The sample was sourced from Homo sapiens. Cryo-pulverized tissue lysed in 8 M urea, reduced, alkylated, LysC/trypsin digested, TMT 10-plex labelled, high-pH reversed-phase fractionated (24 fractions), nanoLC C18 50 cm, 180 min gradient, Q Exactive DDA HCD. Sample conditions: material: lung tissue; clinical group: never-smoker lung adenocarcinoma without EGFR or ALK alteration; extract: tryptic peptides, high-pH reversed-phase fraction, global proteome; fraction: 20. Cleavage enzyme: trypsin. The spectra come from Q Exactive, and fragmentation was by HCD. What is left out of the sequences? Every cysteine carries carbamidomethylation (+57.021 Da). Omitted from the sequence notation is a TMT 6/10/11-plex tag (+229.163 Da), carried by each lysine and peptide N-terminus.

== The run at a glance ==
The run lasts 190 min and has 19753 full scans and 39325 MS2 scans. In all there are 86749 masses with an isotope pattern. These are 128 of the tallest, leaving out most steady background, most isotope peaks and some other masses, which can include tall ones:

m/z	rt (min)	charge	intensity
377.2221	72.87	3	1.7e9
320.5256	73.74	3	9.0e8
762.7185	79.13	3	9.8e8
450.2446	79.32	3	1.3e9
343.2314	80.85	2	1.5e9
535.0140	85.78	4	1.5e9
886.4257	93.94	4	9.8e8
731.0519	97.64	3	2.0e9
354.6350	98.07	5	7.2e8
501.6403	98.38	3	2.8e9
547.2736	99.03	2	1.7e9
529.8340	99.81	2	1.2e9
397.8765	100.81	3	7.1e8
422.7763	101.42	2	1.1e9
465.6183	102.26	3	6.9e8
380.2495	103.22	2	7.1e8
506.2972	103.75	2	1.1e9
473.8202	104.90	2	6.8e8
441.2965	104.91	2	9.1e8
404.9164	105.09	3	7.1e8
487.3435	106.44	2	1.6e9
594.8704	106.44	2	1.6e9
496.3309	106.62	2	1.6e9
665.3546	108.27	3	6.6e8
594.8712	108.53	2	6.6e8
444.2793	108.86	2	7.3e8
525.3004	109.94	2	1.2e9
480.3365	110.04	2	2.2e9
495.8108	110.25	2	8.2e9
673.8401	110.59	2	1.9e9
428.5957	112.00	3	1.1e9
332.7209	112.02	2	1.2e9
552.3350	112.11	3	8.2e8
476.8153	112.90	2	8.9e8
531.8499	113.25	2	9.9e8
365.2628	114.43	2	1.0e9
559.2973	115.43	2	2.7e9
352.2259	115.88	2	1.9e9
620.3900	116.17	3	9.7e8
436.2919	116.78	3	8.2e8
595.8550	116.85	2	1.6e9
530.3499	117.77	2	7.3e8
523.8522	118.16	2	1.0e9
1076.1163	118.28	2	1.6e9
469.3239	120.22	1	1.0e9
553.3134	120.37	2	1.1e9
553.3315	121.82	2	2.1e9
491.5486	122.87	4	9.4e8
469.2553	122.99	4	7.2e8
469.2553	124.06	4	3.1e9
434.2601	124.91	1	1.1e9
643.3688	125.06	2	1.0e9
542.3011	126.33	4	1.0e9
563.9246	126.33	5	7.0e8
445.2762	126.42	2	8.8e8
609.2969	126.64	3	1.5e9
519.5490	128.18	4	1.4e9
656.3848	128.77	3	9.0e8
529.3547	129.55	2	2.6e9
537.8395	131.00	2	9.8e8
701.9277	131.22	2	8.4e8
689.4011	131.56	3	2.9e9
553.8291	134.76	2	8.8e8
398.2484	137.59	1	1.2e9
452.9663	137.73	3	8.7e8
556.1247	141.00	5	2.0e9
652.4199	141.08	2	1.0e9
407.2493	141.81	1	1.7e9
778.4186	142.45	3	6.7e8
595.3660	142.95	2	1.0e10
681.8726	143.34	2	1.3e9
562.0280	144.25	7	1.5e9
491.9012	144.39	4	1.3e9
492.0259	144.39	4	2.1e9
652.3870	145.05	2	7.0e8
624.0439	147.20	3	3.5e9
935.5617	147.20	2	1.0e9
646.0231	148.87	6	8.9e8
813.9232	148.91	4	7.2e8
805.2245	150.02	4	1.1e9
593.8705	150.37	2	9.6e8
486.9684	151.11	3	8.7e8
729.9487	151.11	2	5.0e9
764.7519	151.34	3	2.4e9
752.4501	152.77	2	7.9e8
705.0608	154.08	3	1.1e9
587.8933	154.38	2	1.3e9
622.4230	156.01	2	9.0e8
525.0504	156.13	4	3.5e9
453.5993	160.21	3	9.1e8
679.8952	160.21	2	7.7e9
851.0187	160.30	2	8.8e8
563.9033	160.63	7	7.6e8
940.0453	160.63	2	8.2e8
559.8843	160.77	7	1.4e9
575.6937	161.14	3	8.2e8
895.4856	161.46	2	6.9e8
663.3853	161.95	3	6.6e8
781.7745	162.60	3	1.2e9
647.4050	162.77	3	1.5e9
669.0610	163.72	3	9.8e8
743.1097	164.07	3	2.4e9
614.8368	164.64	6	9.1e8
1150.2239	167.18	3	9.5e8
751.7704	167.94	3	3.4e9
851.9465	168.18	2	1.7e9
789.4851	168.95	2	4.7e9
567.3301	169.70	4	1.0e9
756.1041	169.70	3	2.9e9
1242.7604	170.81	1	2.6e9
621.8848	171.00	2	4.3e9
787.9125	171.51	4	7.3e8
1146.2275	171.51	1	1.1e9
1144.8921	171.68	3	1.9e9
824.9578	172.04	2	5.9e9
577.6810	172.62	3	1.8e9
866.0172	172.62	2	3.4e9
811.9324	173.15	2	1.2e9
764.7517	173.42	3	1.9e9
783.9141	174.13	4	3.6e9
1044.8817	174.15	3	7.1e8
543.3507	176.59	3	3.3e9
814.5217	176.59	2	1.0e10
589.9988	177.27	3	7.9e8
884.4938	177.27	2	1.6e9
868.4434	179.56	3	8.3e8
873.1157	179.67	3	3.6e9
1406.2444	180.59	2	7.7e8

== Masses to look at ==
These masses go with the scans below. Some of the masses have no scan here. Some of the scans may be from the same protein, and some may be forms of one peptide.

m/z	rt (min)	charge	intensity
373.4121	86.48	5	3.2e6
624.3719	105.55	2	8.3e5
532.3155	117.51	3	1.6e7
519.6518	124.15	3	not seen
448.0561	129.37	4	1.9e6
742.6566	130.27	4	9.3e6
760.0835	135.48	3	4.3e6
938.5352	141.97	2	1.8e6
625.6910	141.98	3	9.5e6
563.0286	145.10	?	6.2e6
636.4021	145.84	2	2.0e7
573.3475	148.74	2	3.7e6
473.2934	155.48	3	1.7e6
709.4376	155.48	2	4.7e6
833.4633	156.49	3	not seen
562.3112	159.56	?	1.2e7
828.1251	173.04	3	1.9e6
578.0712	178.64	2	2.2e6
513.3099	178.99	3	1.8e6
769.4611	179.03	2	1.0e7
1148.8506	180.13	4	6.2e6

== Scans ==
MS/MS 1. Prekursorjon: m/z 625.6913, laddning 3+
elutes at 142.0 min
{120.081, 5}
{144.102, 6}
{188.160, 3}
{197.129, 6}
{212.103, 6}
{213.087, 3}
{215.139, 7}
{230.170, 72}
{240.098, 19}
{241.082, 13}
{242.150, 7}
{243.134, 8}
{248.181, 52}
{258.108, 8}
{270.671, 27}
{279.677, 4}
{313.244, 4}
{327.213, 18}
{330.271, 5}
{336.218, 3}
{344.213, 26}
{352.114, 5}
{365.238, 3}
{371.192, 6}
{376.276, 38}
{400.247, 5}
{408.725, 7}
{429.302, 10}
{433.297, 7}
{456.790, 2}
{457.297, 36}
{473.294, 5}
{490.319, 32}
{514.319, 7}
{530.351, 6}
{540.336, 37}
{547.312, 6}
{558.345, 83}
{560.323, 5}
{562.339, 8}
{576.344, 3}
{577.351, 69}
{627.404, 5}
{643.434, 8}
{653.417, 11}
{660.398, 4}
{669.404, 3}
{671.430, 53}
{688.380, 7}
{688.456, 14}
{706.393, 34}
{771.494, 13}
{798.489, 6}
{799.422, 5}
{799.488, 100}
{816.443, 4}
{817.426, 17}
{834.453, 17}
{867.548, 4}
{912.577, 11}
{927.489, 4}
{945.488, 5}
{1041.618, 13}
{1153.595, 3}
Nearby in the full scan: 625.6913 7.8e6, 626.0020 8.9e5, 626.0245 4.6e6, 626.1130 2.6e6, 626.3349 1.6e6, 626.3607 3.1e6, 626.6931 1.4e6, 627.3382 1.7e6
Proposed sequence: NLTLQLEQESNK 99%
Source protein: Rho-associated protein kinase 1 (ROCK1, Q13464)
Peak identities: internal LT-H2O 197.129 | internal LT 215.139 | tag ion 230.170 | internal EQ-H2O 240.098 | internal LQ 242.150 | internal LE 243.134 | internal EQ 258.108 | b1 344.213 | internal QLE 371.192 | y1 376.276 | y5-H2O 2+ 408.725 | a2 429.302 | b2 457.297 | y2-NH3 473.294 | y2 490.319 | a3 530.351 | b3-H2O 540.336 | b3 558.345 | y3-NH3 560.323 | y3 577.351 | a4 643.434 | b4-H2O 653.417 | b4 671.430 | y4-H2O 688.380 | y4 706.393 | a5 771.494 | b5 799.488 | y5-H2O 816.443 | y5-NH3 817.426 | y5 834.453 | b6 912.577 | y6-H2O 945.488 | b7 1041.618

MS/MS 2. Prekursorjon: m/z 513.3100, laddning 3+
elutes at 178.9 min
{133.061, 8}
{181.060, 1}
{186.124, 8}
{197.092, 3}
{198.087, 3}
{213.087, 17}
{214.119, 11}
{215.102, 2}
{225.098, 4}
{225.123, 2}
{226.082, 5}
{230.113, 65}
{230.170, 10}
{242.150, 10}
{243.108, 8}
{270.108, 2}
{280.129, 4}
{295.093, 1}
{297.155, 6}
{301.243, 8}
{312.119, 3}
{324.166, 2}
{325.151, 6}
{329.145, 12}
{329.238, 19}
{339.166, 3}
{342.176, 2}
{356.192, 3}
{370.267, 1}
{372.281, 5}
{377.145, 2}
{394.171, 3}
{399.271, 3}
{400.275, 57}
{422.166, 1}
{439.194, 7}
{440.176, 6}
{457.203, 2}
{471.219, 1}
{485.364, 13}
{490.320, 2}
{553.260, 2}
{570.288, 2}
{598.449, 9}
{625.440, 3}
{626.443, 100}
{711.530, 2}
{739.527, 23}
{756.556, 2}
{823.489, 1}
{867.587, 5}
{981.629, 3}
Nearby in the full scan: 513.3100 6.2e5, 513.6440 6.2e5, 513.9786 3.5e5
Proposed sequence: VALILQNVDLPN 99%
Source protein: 1,4-alpha-glucan-branching enzyme (GBE1, Q04446)
Peak identities: y1 133.061 | internal NV-CO 186.124 | y2-NH3 213.087 | internal NV 214.119 | internal VD 215.102 | y2 230.113 | tag ion 230.170 | internal LQ 242.150 | internal QN 243.108 | a1 301.243 | internal NVD 329.145 | b1 329.238 | internal QNV 342.176 | internal LQN 356.192 | a2 372.281 | b2 400.275 | internal QNVD 457.203 | a3 485.364 | a4 598.449 | b4 626.443 | a5 711.530 | b5 739.527 | b6 867.587 | b7 981.629

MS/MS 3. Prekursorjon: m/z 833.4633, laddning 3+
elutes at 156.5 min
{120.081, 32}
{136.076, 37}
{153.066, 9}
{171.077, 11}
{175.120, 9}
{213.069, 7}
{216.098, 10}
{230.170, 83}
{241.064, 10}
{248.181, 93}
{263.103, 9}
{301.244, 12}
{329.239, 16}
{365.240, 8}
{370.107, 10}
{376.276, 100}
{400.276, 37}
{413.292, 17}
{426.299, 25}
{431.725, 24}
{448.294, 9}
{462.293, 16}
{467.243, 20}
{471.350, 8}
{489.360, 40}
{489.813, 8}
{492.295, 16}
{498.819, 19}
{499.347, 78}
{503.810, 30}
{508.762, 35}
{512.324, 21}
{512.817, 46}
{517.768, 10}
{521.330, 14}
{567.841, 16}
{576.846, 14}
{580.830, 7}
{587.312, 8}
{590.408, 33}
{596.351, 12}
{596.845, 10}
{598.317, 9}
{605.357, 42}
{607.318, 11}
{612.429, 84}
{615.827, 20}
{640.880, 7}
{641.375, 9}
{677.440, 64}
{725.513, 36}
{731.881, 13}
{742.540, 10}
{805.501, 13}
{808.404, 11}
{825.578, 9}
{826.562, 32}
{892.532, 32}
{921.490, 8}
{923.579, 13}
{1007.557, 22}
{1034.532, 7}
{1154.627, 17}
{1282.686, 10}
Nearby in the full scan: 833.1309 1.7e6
Proposed sequence: VAVLLM(+15.99)DTQGAFDSQSTIK 90%
Source protein: Atlastin-2 (ATL2, Q8NHH9)
Peak identities: immonium F 120.081 | internal SQ 216.098 | tag ion 230.170 | internal FD 263.103 | a1 301.244 | b1 329.239 | y1 376.276 | b2 400.276 | a3 471.350 | y2 489.360 | b3 499.347 | y3 590.408 | b4 612.429 | y4 677.440 | b5 725.513 | y5 805.501 | y6 892.532 | b7-CH4SO 923.579 | y7 1007.557 | y8 1154.627 | y10 1282.686

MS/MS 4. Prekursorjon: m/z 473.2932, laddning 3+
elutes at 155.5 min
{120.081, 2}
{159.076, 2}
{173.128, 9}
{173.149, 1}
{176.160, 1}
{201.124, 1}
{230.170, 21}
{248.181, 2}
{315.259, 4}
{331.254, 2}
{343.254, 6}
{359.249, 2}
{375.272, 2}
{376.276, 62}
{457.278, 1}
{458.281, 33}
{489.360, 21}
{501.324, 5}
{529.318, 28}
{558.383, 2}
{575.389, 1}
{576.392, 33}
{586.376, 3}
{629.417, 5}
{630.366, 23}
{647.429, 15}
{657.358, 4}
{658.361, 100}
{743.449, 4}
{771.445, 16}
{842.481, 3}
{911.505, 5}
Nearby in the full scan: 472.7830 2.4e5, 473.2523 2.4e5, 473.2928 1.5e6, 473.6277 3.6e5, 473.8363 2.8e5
Proposed sequence: IDAEIASLK 99%
Source protein: Coiled-coil domain-containing protein 90B, mitochondrial (CCDC90B, Q9GZT6)
Peak identities: internal AS 159.076 | internal SL-CO 173.128 | internal SL 201.124 | tag ion 230.170 | a1 315.259 | b1 343.254 | y1-NH3 359.249 | y1 376.276 | b2 458.281 | y2 489.360 | a3 501.324 | b3 529.318 | y3-H2O 558.383 | y3 576.392 | y4-H2O 629.417 | a4 630.366 | y4 647.429 | b4 658.361 | a5 743.449 | b5 771.445 | b6 842.481 | b7-H2O 911.505

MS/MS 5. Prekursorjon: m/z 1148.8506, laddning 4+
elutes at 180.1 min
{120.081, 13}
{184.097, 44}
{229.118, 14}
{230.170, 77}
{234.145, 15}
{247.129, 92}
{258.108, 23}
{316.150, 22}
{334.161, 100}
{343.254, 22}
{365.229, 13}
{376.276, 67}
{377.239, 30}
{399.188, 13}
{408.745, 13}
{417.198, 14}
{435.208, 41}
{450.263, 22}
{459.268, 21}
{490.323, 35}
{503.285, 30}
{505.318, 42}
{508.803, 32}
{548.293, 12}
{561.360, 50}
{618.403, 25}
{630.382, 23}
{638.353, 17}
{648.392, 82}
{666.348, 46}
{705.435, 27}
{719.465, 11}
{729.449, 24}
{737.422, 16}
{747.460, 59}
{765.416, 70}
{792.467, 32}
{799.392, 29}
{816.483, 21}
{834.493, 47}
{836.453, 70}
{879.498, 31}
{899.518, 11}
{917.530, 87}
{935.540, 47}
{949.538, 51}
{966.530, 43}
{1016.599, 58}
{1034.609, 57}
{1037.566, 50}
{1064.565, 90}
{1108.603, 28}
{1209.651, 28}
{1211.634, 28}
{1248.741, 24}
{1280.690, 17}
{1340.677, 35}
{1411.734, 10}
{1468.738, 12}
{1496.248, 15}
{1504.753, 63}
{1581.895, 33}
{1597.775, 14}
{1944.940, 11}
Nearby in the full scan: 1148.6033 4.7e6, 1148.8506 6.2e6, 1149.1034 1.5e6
Proposed sequence: no reliable match

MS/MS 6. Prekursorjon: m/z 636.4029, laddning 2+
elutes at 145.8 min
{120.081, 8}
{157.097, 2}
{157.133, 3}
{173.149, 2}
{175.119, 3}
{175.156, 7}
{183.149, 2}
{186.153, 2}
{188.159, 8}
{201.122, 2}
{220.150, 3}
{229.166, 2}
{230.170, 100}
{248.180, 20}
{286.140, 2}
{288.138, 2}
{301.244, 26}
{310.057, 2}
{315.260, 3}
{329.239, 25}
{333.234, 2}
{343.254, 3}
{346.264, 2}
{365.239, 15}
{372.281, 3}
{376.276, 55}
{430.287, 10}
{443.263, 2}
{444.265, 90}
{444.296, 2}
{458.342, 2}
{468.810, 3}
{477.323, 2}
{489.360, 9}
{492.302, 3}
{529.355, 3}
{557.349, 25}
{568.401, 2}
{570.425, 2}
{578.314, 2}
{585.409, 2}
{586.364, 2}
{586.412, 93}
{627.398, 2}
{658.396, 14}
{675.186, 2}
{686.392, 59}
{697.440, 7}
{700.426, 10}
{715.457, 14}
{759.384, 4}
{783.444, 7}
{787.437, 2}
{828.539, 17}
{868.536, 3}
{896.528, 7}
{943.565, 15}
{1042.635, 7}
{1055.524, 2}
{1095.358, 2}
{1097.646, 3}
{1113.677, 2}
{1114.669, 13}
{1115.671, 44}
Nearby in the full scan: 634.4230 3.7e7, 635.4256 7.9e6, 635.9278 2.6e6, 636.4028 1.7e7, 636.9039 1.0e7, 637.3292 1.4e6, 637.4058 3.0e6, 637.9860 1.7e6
Proposed sequence: VDLEPLK 99%
Source protein: Nestin (NES, P48681)
Peak identities: tag ion 230.170 | a1 301.244 | b1 329.239 | y1 376.276 | b2 444.265 | y2 489.360 | a3 529.355 | b3 557.349 | y3-H2O 568.401 | y3 586.412 | precursor-H2O 2+ 627.398 | a4 658.396 | b4 686.392 | y4-H2O 697.440 | y4 715.457 | b5 783.444 | y5 828.539 | a6 868.536 | b6 896.528 | y6 943.565

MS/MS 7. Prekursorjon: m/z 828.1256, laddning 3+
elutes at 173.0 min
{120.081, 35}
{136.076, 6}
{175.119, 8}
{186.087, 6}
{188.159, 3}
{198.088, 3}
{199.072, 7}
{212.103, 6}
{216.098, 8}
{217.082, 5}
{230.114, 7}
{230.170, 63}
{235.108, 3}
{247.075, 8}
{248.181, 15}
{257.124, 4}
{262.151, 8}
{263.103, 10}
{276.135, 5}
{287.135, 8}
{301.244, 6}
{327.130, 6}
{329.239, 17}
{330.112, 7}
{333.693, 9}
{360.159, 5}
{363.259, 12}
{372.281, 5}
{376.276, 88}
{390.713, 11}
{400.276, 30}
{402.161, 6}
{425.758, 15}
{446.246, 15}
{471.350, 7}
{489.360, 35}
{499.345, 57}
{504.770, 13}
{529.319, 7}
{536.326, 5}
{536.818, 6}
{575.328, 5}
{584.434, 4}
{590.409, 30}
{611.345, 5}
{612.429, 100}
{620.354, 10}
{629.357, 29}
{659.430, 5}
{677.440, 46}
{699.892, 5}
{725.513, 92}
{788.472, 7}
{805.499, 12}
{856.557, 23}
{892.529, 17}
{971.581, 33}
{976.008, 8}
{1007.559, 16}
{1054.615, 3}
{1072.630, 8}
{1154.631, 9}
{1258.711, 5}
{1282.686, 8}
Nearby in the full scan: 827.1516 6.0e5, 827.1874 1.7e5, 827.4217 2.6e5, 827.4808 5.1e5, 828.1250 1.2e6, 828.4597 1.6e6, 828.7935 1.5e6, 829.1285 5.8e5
Against scan 3, the neutral mass is about 16.01 Da lighter. Shared peaks include scan 3's y2, y3, y4, y5, y6, y7, y8 and y10.
Proposed sequence: VAVLLMDTQGAFDSQSTIK 99%
Source protein: Atlastin-2 (ATL2, Q8NHH9)
Peak identities: immonium F 120.081 | internal QG 186.087 | internal SQ-H2O 198.088 | internal DT-H2O 199.072 | internal TQ-H2O 212.103 | internal SQ 216.098 | internal DT 217.082 | internal TQ 230.114 | tag ion 230.170 | internal FD-CO 235.108 | internal MD 247.075 | internal QGA 257.124 | internal FD 263.103 | internal GAF 276.135 | internal TQG 287.135 | a1 301.244 | b1 329.239 | internal LMD 360.159 | a2 372.281 | y1 376.276 | b2 400.276 | internal DTQG 402.161 | a3 471.350 | y2 489.360 | b3 499.345 | a4 584.434 | y3 590.409 | b4 612.429 | y4-H2O 659.430 | y4 677.440 | b5 725.513 | y5-NH3 788.472 | y5 805.499 | b6 856.557 | y6 892.529 | b7 971.581 | y7 1007.559 | b8-H2O 1054.615 | b8 1072.630 | y8 1154.631 | y10 1282.686

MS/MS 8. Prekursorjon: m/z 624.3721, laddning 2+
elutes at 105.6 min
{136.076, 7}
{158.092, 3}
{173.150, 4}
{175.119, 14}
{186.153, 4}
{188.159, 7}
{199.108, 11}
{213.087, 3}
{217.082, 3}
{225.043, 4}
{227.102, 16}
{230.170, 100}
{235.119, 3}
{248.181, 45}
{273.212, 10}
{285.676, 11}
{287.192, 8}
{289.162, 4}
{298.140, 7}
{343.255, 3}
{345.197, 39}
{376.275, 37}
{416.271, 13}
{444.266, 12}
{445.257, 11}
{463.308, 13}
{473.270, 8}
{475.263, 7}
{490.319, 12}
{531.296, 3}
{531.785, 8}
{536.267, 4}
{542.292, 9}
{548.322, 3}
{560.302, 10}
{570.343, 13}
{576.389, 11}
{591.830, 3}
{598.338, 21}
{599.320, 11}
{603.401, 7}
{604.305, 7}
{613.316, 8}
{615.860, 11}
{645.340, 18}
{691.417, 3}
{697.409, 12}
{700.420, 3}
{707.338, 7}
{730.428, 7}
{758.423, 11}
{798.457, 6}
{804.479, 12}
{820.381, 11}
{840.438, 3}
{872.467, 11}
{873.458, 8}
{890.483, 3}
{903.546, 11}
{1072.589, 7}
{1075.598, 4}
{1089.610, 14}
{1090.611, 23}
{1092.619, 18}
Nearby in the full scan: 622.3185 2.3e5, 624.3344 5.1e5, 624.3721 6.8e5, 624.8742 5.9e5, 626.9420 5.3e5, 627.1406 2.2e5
Proposed sequence: DVSNLNK 99%
Source protein: Progesterone-induced-blocking factor 1 (PIBF1, Q8WXW3)
Peak identities: tag ion 230.170 | b1 345.197 | y1 376.275 | a2 416.271 | b2 444.266 | y2 490.319 | b3 531.296 | y3 603.401 | precursor-NH3 2+ 615.860 | b4 645.340 | y4-NH3 700.420 | a5 730.428 | b5 758.423 | y5 804.479 | b6 872.467 | y6 903.546

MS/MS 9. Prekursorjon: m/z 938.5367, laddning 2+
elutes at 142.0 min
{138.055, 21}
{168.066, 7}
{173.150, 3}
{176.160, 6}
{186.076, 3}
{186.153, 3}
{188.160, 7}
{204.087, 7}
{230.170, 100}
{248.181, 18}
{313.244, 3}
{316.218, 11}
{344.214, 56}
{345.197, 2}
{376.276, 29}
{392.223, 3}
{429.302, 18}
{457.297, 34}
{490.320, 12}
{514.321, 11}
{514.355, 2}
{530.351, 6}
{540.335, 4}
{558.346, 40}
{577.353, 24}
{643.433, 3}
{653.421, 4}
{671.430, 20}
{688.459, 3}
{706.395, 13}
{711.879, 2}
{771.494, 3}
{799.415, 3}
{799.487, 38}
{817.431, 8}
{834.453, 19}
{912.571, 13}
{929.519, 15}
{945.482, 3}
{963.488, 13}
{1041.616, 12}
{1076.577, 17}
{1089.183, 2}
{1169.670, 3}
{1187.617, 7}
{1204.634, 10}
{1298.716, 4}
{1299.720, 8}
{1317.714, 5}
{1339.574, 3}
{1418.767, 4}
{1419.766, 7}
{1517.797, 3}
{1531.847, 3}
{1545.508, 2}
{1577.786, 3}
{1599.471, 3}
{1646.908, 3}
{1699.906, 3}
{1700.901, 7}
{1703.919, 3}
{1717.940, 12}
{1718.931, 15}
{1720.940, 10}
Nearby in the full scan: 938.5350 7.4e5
Proposed sequence: NLTLQLEQESNK with an M+1 precursor 99%
Source protein: Rho-associated protein kinase 1 (ROCK1, Q13464)
Peak identities: tag ion 230.170 | a1 316.218 | b1 344.214 | y1 376.276 | a2 429.302 | b2 457.297 | y2 490.320 | a3 530.351 | b3-H2O 540.335 | b3 558.346 | y3 577.353 | a4 643.433 | b4-H2O 653.421 | b4 671.430 | y4 706.395 | a5 771.494 | b5 799.487 | y5-NH3 817.431 | y5 834.453 | b6 912.571 | precursor-NH3 2+ 929.519 | y6-H2O 945.482 | y6 963.488 | b7 1041.616 | y7 1076.577 | b8 1169.670 | y8-NH3 1187.617 | y8 1204.634 | b9 1298.716 | y9-H2O 1299.720 | y9 1317.714 | y10 1418.767 | y10 isotope 1419.766 | y11 1531.847

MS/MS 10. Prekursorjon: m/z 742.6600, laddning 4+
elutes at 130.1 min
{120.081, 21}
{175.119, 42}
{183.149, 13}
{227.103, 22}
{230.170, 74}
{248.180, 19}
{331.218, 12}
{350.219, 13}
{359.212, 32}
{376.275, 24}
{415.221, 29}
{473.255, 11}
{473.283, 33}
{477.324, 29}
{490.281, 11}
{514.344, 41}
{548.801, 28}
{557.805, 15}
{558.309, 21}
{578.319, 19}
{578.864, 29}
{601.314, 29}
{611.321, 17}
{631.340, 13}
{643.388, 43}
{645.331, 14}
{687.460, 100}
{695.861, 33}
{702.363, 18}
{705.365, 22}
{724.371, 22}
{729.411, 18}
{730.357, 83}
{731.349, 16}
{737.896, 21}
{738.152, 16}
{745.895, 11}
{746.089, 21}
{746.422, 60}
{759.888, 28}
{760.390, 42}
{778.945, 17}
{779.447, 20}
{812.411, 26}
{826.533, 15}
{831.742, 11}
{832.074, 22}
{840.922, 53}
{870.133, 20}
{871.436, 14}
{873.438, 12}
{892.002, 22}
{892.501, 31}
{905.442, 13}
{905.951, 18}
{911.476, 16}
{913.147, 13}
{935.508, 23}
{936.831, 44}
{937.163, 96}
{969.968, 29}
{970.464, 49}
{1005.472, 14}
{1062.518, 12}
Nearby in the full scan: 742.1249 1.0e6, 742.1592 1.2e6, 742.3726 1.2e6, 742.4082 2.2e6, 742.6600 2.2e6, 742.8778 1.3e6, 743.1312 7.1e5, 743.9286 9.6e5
Proposed sequence: ENQEPLRSPEVGDEEALRPLTK with an M+2 precursor 99%
Source protein: Nestin (NES, P48681)
Peak identities: internal EP 227.103 | tag ion 230.170 | a1 331.218 | b1 359.212 | y1 376.275 | b2 473.255 | y2 477.324 | y7 2+ 514.344 | b7 2+ 548.801 | y8 2+ 578.864 | b3 601.314 | y9 2+ 643.388 | y4 687.460 | a4 702.363 | b10 2+ 705.365 | y11 2+ 729.411 | b4 730.357 | precursor-NH3 4+ 737.896 | precursor-NH3 4+ isotope 738.152 | b11-H2O 2+ 745.895 | y18 3+ 746.089 | y18 3+ isotope 746.422 | b18 3+ 760.390 | y12 2+ 778.945 | y12 2+ isotope 779.447 | y5-NH3 826.533 | b13 2+ 840.922 | b14 2+ 905.442 | b14 2+ isotope 905.951 | y15 2+ 935.508 | b15 2+ 969.968 | b15 2+ isotope 970.464

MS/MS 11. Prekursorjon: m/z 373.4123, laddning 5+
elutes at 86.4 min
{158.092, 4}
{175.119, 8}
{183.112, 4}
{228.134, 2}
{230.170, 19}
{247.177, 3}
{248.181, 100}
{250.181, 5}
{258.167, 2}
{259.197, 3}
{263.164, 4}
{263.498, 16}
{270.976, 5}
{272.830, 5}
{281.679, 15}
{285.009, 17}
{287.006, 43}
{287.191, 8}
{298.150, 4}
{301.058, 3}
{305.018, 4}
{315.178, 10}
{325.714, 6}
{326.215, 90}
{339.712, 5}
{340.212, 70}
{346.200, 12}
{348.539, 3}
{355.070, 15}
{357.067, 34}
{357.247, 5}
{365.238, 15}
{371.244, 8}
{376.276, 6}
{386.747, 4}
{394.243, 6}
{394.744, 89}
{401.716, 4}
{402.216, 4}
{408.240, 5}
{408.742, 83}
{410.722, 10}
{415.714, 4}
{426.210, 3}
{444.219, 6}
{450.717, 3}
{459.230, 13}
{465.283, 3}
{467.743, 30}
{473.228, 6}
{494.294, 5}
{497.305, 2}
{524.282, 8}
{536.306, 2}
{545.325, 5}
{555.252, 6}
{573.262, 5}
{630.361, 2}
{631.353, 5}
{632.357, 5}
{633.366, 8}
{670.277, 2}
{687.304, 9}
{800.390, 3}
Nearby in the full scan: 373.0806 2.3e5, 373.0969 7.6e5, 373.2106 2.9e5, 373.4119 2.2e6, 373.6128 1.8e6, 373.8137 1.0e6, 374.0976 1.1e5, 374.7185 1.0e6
Proposed sequence: unassigned

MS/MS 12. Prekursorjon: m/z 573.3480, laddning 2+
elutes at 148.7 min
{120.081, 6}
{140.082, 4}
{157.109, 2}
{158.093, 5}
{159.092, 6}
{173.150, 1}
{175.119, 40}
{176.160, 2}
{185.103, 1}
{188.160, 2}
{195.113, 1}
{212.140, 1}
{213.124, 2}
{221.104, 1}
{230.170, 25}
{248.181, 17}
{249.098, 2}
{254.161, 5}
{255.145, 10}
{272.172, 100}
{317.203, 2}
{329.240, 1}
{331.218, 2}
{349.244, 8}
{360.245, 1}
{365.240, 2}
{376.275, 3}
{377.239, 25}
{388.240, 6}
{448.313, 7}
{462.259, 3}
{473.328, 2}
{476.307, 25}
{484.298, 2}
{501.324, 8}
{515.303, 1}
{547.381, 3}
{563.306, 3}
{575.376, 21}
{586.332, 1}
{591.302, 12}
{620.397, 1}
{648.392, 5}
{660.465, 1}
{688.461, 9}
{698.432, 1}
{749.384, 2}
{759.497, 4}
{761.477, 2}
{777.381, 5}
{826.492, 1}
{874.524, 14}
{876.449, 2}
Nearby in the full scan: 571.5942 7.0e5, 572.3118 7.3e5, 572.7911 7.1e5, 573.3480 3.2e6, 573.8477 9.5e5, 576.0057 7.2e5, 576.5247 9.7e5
Proposed sequence: FVVLADPR 99%
Source protein: Trafficking protein particle complex subunit 4 (TRAPPC4, Q9Y296)
Peak identities: immonium F 120.081 | y1-H2O 157.109 | y1-NH3 158.093 | y1 175.119 | tag ion 230.170 | y2-H2O 254.161 | y2-NH3 255.145 | y2 272.172 | a1 349.244 | b1 377.239 | a2 448.313 | b2 476.307 | a3 547.381 | b3 575.376 | a4 660.465 | b4 688.461 | b5 759.497 | b6 874.524

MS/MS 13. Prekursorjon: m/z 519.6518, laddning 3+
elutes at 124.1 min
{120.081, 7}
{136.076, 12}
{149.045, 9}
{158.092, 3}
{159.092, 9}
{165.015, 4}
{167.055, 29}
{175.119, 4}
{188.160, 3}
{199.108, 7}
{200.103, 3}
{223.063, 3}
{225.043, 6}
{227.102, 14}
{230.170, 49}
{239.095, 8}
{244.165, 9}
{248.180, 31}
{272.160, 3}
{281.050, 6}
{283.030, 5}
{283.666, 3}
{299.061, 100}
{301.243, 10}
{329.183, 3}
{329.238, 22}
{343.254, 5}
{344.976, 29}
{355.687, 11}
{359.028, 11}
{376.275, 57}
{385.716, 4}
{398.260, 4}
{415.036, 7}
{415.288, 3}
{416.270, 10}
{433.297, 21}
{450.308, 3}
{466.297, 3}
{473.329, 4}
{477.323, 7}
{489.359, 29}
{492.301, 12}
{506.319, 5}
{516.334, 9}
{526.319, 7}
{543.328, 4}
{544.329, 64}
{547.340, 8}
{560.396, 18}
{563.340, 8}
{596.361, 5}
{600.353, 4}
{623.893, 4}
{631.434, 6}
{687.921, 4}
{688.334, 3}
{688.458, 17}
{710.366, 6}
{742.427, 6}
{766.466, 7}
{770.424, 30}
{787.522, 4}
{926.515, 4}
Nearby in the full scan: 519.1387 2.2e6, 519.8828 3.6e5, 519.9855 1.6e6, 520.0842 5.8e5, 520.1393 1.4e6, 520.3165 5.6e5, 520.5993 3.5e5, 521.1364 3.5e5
Proposed sequence: VSQPEVGAAIK 99%
Source protein: Telomeric repeat-binding factor 2-interacting protein 1 (TERF2IP, Q9NYB0)
Peak identities: internal GAA 200.103 | tag ion 230.170 | a1 301.243 | b1 329.238 | y1 376.275 | b2-H2O 398.260 | b2 416.270 | y2 489.359 | a3 516.334 | b3-H2O 526.319 | b3 544.329 | y3 560.396 | y4 631.434 | y5 688.458 | a5 742.427 | b5 770.424 | y6 787.522 | b7 926.515

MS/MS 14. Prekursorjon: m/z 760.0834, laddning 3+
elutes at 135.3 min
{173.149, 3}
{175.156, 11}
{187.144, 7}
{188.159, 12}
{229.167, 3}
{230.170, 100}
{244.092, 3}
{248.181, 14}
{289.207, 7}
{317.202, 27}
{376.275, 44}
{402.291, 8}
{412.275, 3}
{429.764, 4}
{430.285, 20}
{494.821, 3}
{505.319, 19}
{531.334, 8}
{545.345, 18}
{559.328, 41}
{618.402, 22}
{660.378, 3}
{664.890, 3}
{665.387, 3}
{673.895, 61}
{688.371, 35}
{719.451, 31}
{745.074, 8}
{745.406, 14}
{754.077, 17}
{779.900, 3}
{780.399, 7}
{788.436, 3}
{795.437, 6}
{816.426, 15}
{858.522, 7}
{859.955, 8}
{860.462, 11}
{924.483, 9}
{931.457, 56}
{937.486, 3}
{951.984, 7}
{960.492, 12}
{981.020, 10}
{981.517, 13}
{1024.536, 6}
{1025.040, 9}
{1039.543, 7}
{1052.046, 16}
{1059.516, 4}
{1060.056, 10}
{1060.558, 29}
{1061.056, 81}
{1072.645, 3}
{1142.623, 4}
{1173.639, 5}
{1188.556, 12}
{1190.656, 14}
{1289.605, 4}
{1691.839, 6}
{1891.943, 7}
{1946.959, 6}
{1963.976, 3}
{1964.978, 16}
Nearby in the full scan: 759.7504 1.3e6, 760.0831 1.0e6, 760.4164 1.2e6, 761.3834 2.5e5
Proposed sequence: SLEEQDQETLRTLEK with an M+1 precursor 99%
Source protein: Nestin (NES, P48681)
Peak identities: tag ion 230.170 | internal QD 244.092 | a1 289.207 | b1 317.202 | y1 376.275 | a2 402.291 | b2-H2O 412.275 | y5-NH3 2+ 429.764 | b2 430.285 | y6 2+ 494.821 | y2 505.319 | a3 531.334 | y7 2+ 545.345 | b3 559.328 | y3 618.402 | a4 660.378 | y9-H2O 2+ 664.890 | y9-NH3 2+ 665.387 | y9 2+ 673.895 | b4 688.371 | y4 719.451 | precursor-NH3 3+ 754.077 | b11 2+ 779.900 | b11 2+ isotope 780.399 | a5 788.436 | y11 2+ 795.437 | b5 816.426 | y5-NH3 858.522 | y12 2+ 859.955 | y12 2+ isotope 860.462 | y13 2+ 924.483 | b6 931.457 | y14 2+ 981.020 | y14 2+ isotope 981.517 | b7 1059.516 | b8 1188.556 | b9 1289.605

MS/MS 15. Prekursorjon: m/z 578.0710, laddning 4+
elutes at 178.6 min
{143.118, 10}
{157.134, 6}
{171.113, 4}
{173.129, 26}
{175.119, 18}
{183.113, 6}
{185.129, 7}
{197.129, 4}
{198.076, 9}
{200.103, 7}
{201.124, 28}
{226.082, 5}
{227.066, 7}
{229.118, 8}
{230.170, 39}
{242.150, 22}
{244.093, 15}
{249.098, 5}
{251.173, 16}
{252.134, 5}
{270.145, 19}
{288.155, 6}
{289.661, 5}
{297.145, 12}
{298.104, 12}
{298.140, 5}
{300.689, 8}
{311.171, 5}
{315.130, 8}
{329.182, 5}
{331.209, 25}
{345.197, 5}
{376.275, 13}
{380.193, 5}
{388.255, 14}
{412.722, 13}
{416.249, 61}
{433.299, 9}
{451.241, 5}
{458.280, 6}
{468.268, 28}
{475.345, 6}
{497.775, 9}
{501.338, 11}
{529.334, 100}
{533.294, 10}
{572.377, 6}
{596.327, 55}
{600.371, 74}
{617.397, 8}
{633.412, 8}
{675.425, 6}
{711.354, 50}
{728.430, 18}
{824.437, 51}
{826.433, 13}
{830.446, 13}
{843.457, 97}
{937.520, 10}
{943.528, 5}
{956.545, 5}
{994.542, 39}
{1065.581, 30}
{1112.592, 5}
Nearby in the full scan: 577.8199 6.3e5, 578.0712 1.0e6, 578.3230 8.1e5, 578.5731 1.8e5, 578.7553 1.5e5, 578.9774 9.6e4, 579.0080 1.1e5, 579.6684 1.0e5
Proposed sequence: WIAQDLSSLAGLLDQHGVR with an M+1 precursor 99%
Source protein: Prostamide/prostaglandin F synthase (PRXL2B, Q8TBF2)
Peak identities: internal GL-CO 143.118 | internal IA-CO 157.134 | internal GL 171.113 | internal LS-CO 173.129 | y1 175.119 | internal LS-H2O 183.113 | internal IA 185.129 | internal AQ 200.103 | internal LS 201.124 | internal DL 229.118 | tag ion 230.170 | internal LAG 242.150 | internal QD 244.093 | internal LSS-H2O 270.145 | internal LSS 288.155 | internal AQD 315.130 | internal SLAG 329.182 | y3 331.209 | a1 388.255 | y7 2+ 412.722 | b1 416.249 | y4-NH3 451.241 | y4 468.268 | y9 2+ 497.775 | a2 501.338 | b2 529.334 | y10 2+ 533.294 | a3 572.377 | y5 596.327 | b3 600.371 | y6 711.354 | b4 728.430 | y7 824.437 | b5-NH3 826.433 | b5 843.457 | y8 937.520 | b6 956.545 | y9 994.542 | y10 1065.581 | b8-H2O 1112.592

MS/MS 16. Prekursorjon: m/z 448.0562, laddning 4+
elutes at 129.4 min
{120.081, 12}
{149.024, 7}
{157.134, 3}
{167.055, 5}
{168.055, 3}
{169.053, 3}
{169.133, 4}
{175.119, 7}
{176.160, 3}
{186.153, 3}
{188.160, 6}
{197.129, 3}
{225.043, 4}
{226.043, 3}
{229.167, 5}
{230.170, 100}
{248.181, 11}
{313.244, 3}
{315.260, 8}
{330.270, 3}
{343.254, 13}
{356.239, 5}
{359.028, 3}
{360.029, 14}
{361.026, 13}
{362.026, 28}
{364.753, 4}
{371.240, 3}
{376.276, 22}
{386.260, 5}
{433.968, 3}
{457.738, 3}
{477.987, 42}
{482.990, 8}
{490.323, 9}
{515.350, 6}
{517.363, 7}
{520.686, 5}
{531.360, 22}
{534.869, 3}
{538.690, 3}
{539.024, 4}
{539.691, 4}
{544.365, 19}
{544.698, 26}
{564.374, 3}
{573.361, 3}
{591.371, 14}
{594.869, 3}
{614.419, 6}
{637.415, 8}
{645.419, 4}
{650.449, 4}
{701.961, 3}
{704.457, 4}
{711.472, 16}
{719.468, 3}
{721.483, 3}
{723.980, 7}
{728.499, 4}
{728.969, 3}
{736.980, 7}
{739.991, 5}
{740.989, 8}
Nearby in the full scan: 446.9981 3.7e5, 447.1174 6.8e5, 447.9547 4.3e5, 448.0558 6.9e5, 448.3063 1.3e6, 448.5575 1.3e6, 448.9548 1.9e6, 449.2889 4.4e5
Proposed sequence: IFTLKPVRK 99%
Source protein: Nucleoporin SEH1 (SEH1L, Q96EE3)
Peak identities: immonium F 120.081 | tag ion 230.170 | a1 315.260 | b1 343.254 | y4-NH3 2+ 356.239 | y4 2+ 364.753 | y1 376.276 | y7 3+ 433.968 | y8 3+ 482.990 | b2 490.323 | y2-NH3 515.350 | b5 2+ 531.360 | y5-NH3 2+ 534.869 | b3-H2O 573.361 | b3 591.371 | y3-NH3 614.419 | y7 2+ 650.449 | b4 704.457 | y4-NH3 711.472 | internal FTLK 719.468 | y8 2+ 723.980 | y4 728.499

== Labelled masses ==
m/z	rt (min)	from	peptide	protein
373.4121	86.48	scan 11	unlabelled	-
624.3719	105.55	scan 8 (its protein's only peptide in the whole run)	DVSNLNK	PIBF1 (rests on one peptide)
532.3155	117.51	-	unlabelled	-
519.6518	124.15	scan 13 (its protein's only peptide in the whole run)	VSQPEVGAAIK	TERF2IP (rests on one peptide)
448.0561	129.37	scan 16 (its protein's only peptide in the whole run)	IFTLKPVRK	SEH1L (rests on one peptide)
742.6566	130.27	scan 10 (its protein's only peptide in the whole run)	ENQEPLRSPEVGDEEALRPLTK with an M+2 precursor	NES (rests on one peptide)
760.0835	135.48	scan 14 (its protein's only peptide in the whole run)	SLEEQDQETLRTLEK with an M+1 precursor	NES (rests on one peptide)
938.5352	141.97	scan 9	NLTLQLEQESNK with an M+1 precursor	ROCK1
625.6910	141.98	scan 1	NLTLQLEQESNK	ROCK1
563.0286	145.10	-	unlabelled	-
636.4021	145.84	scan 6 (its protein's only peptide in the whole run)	VDLEPLK	NES (rests on one peptide)
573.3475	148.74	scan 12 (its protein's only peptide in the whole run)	FVVLADPR	TRAPPC4 (rests on one peptide)
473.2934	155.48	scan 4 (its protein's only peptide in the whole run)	IDAEIASLK	CCDC90B (rests on one peptide)
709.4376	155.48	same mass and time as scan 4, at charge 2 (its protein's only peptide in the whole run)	IDAEIASLK	CCDC90B (rests on one peptide)
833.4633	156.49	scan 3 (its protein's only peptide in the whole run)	VAVLLM(+15.99)DTQGAFDSQSTIK	ATL2 (rests on one peptide)
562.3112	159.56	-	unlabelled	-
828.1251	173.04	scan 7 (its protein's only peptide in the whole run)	VAVLLMDTQGAFDSQSTIK	ATL2 (rests on one peptide)
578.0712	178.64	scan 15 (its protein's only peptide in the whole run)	WIAQDLSSLAGLLDQHGVR with an M+1 precursor	PRXL2B (rests on one peptide)
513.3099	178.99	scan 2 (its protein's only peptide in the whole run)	VALILQNVDLPN	GBE1 (rests on one peptide)
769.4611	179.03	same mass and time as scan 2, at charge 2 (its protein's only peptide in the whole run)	VALILQNVDLPN	GBE1 (rests on one peptide)
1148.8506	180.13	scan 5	unlabelled	-

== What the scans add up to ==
- Scans 6, 10 and 14: 3 peptides of Nestin (NES, P48681). These scans cover residues 673-694, 746-760 and 783-789 of its 1621 residues.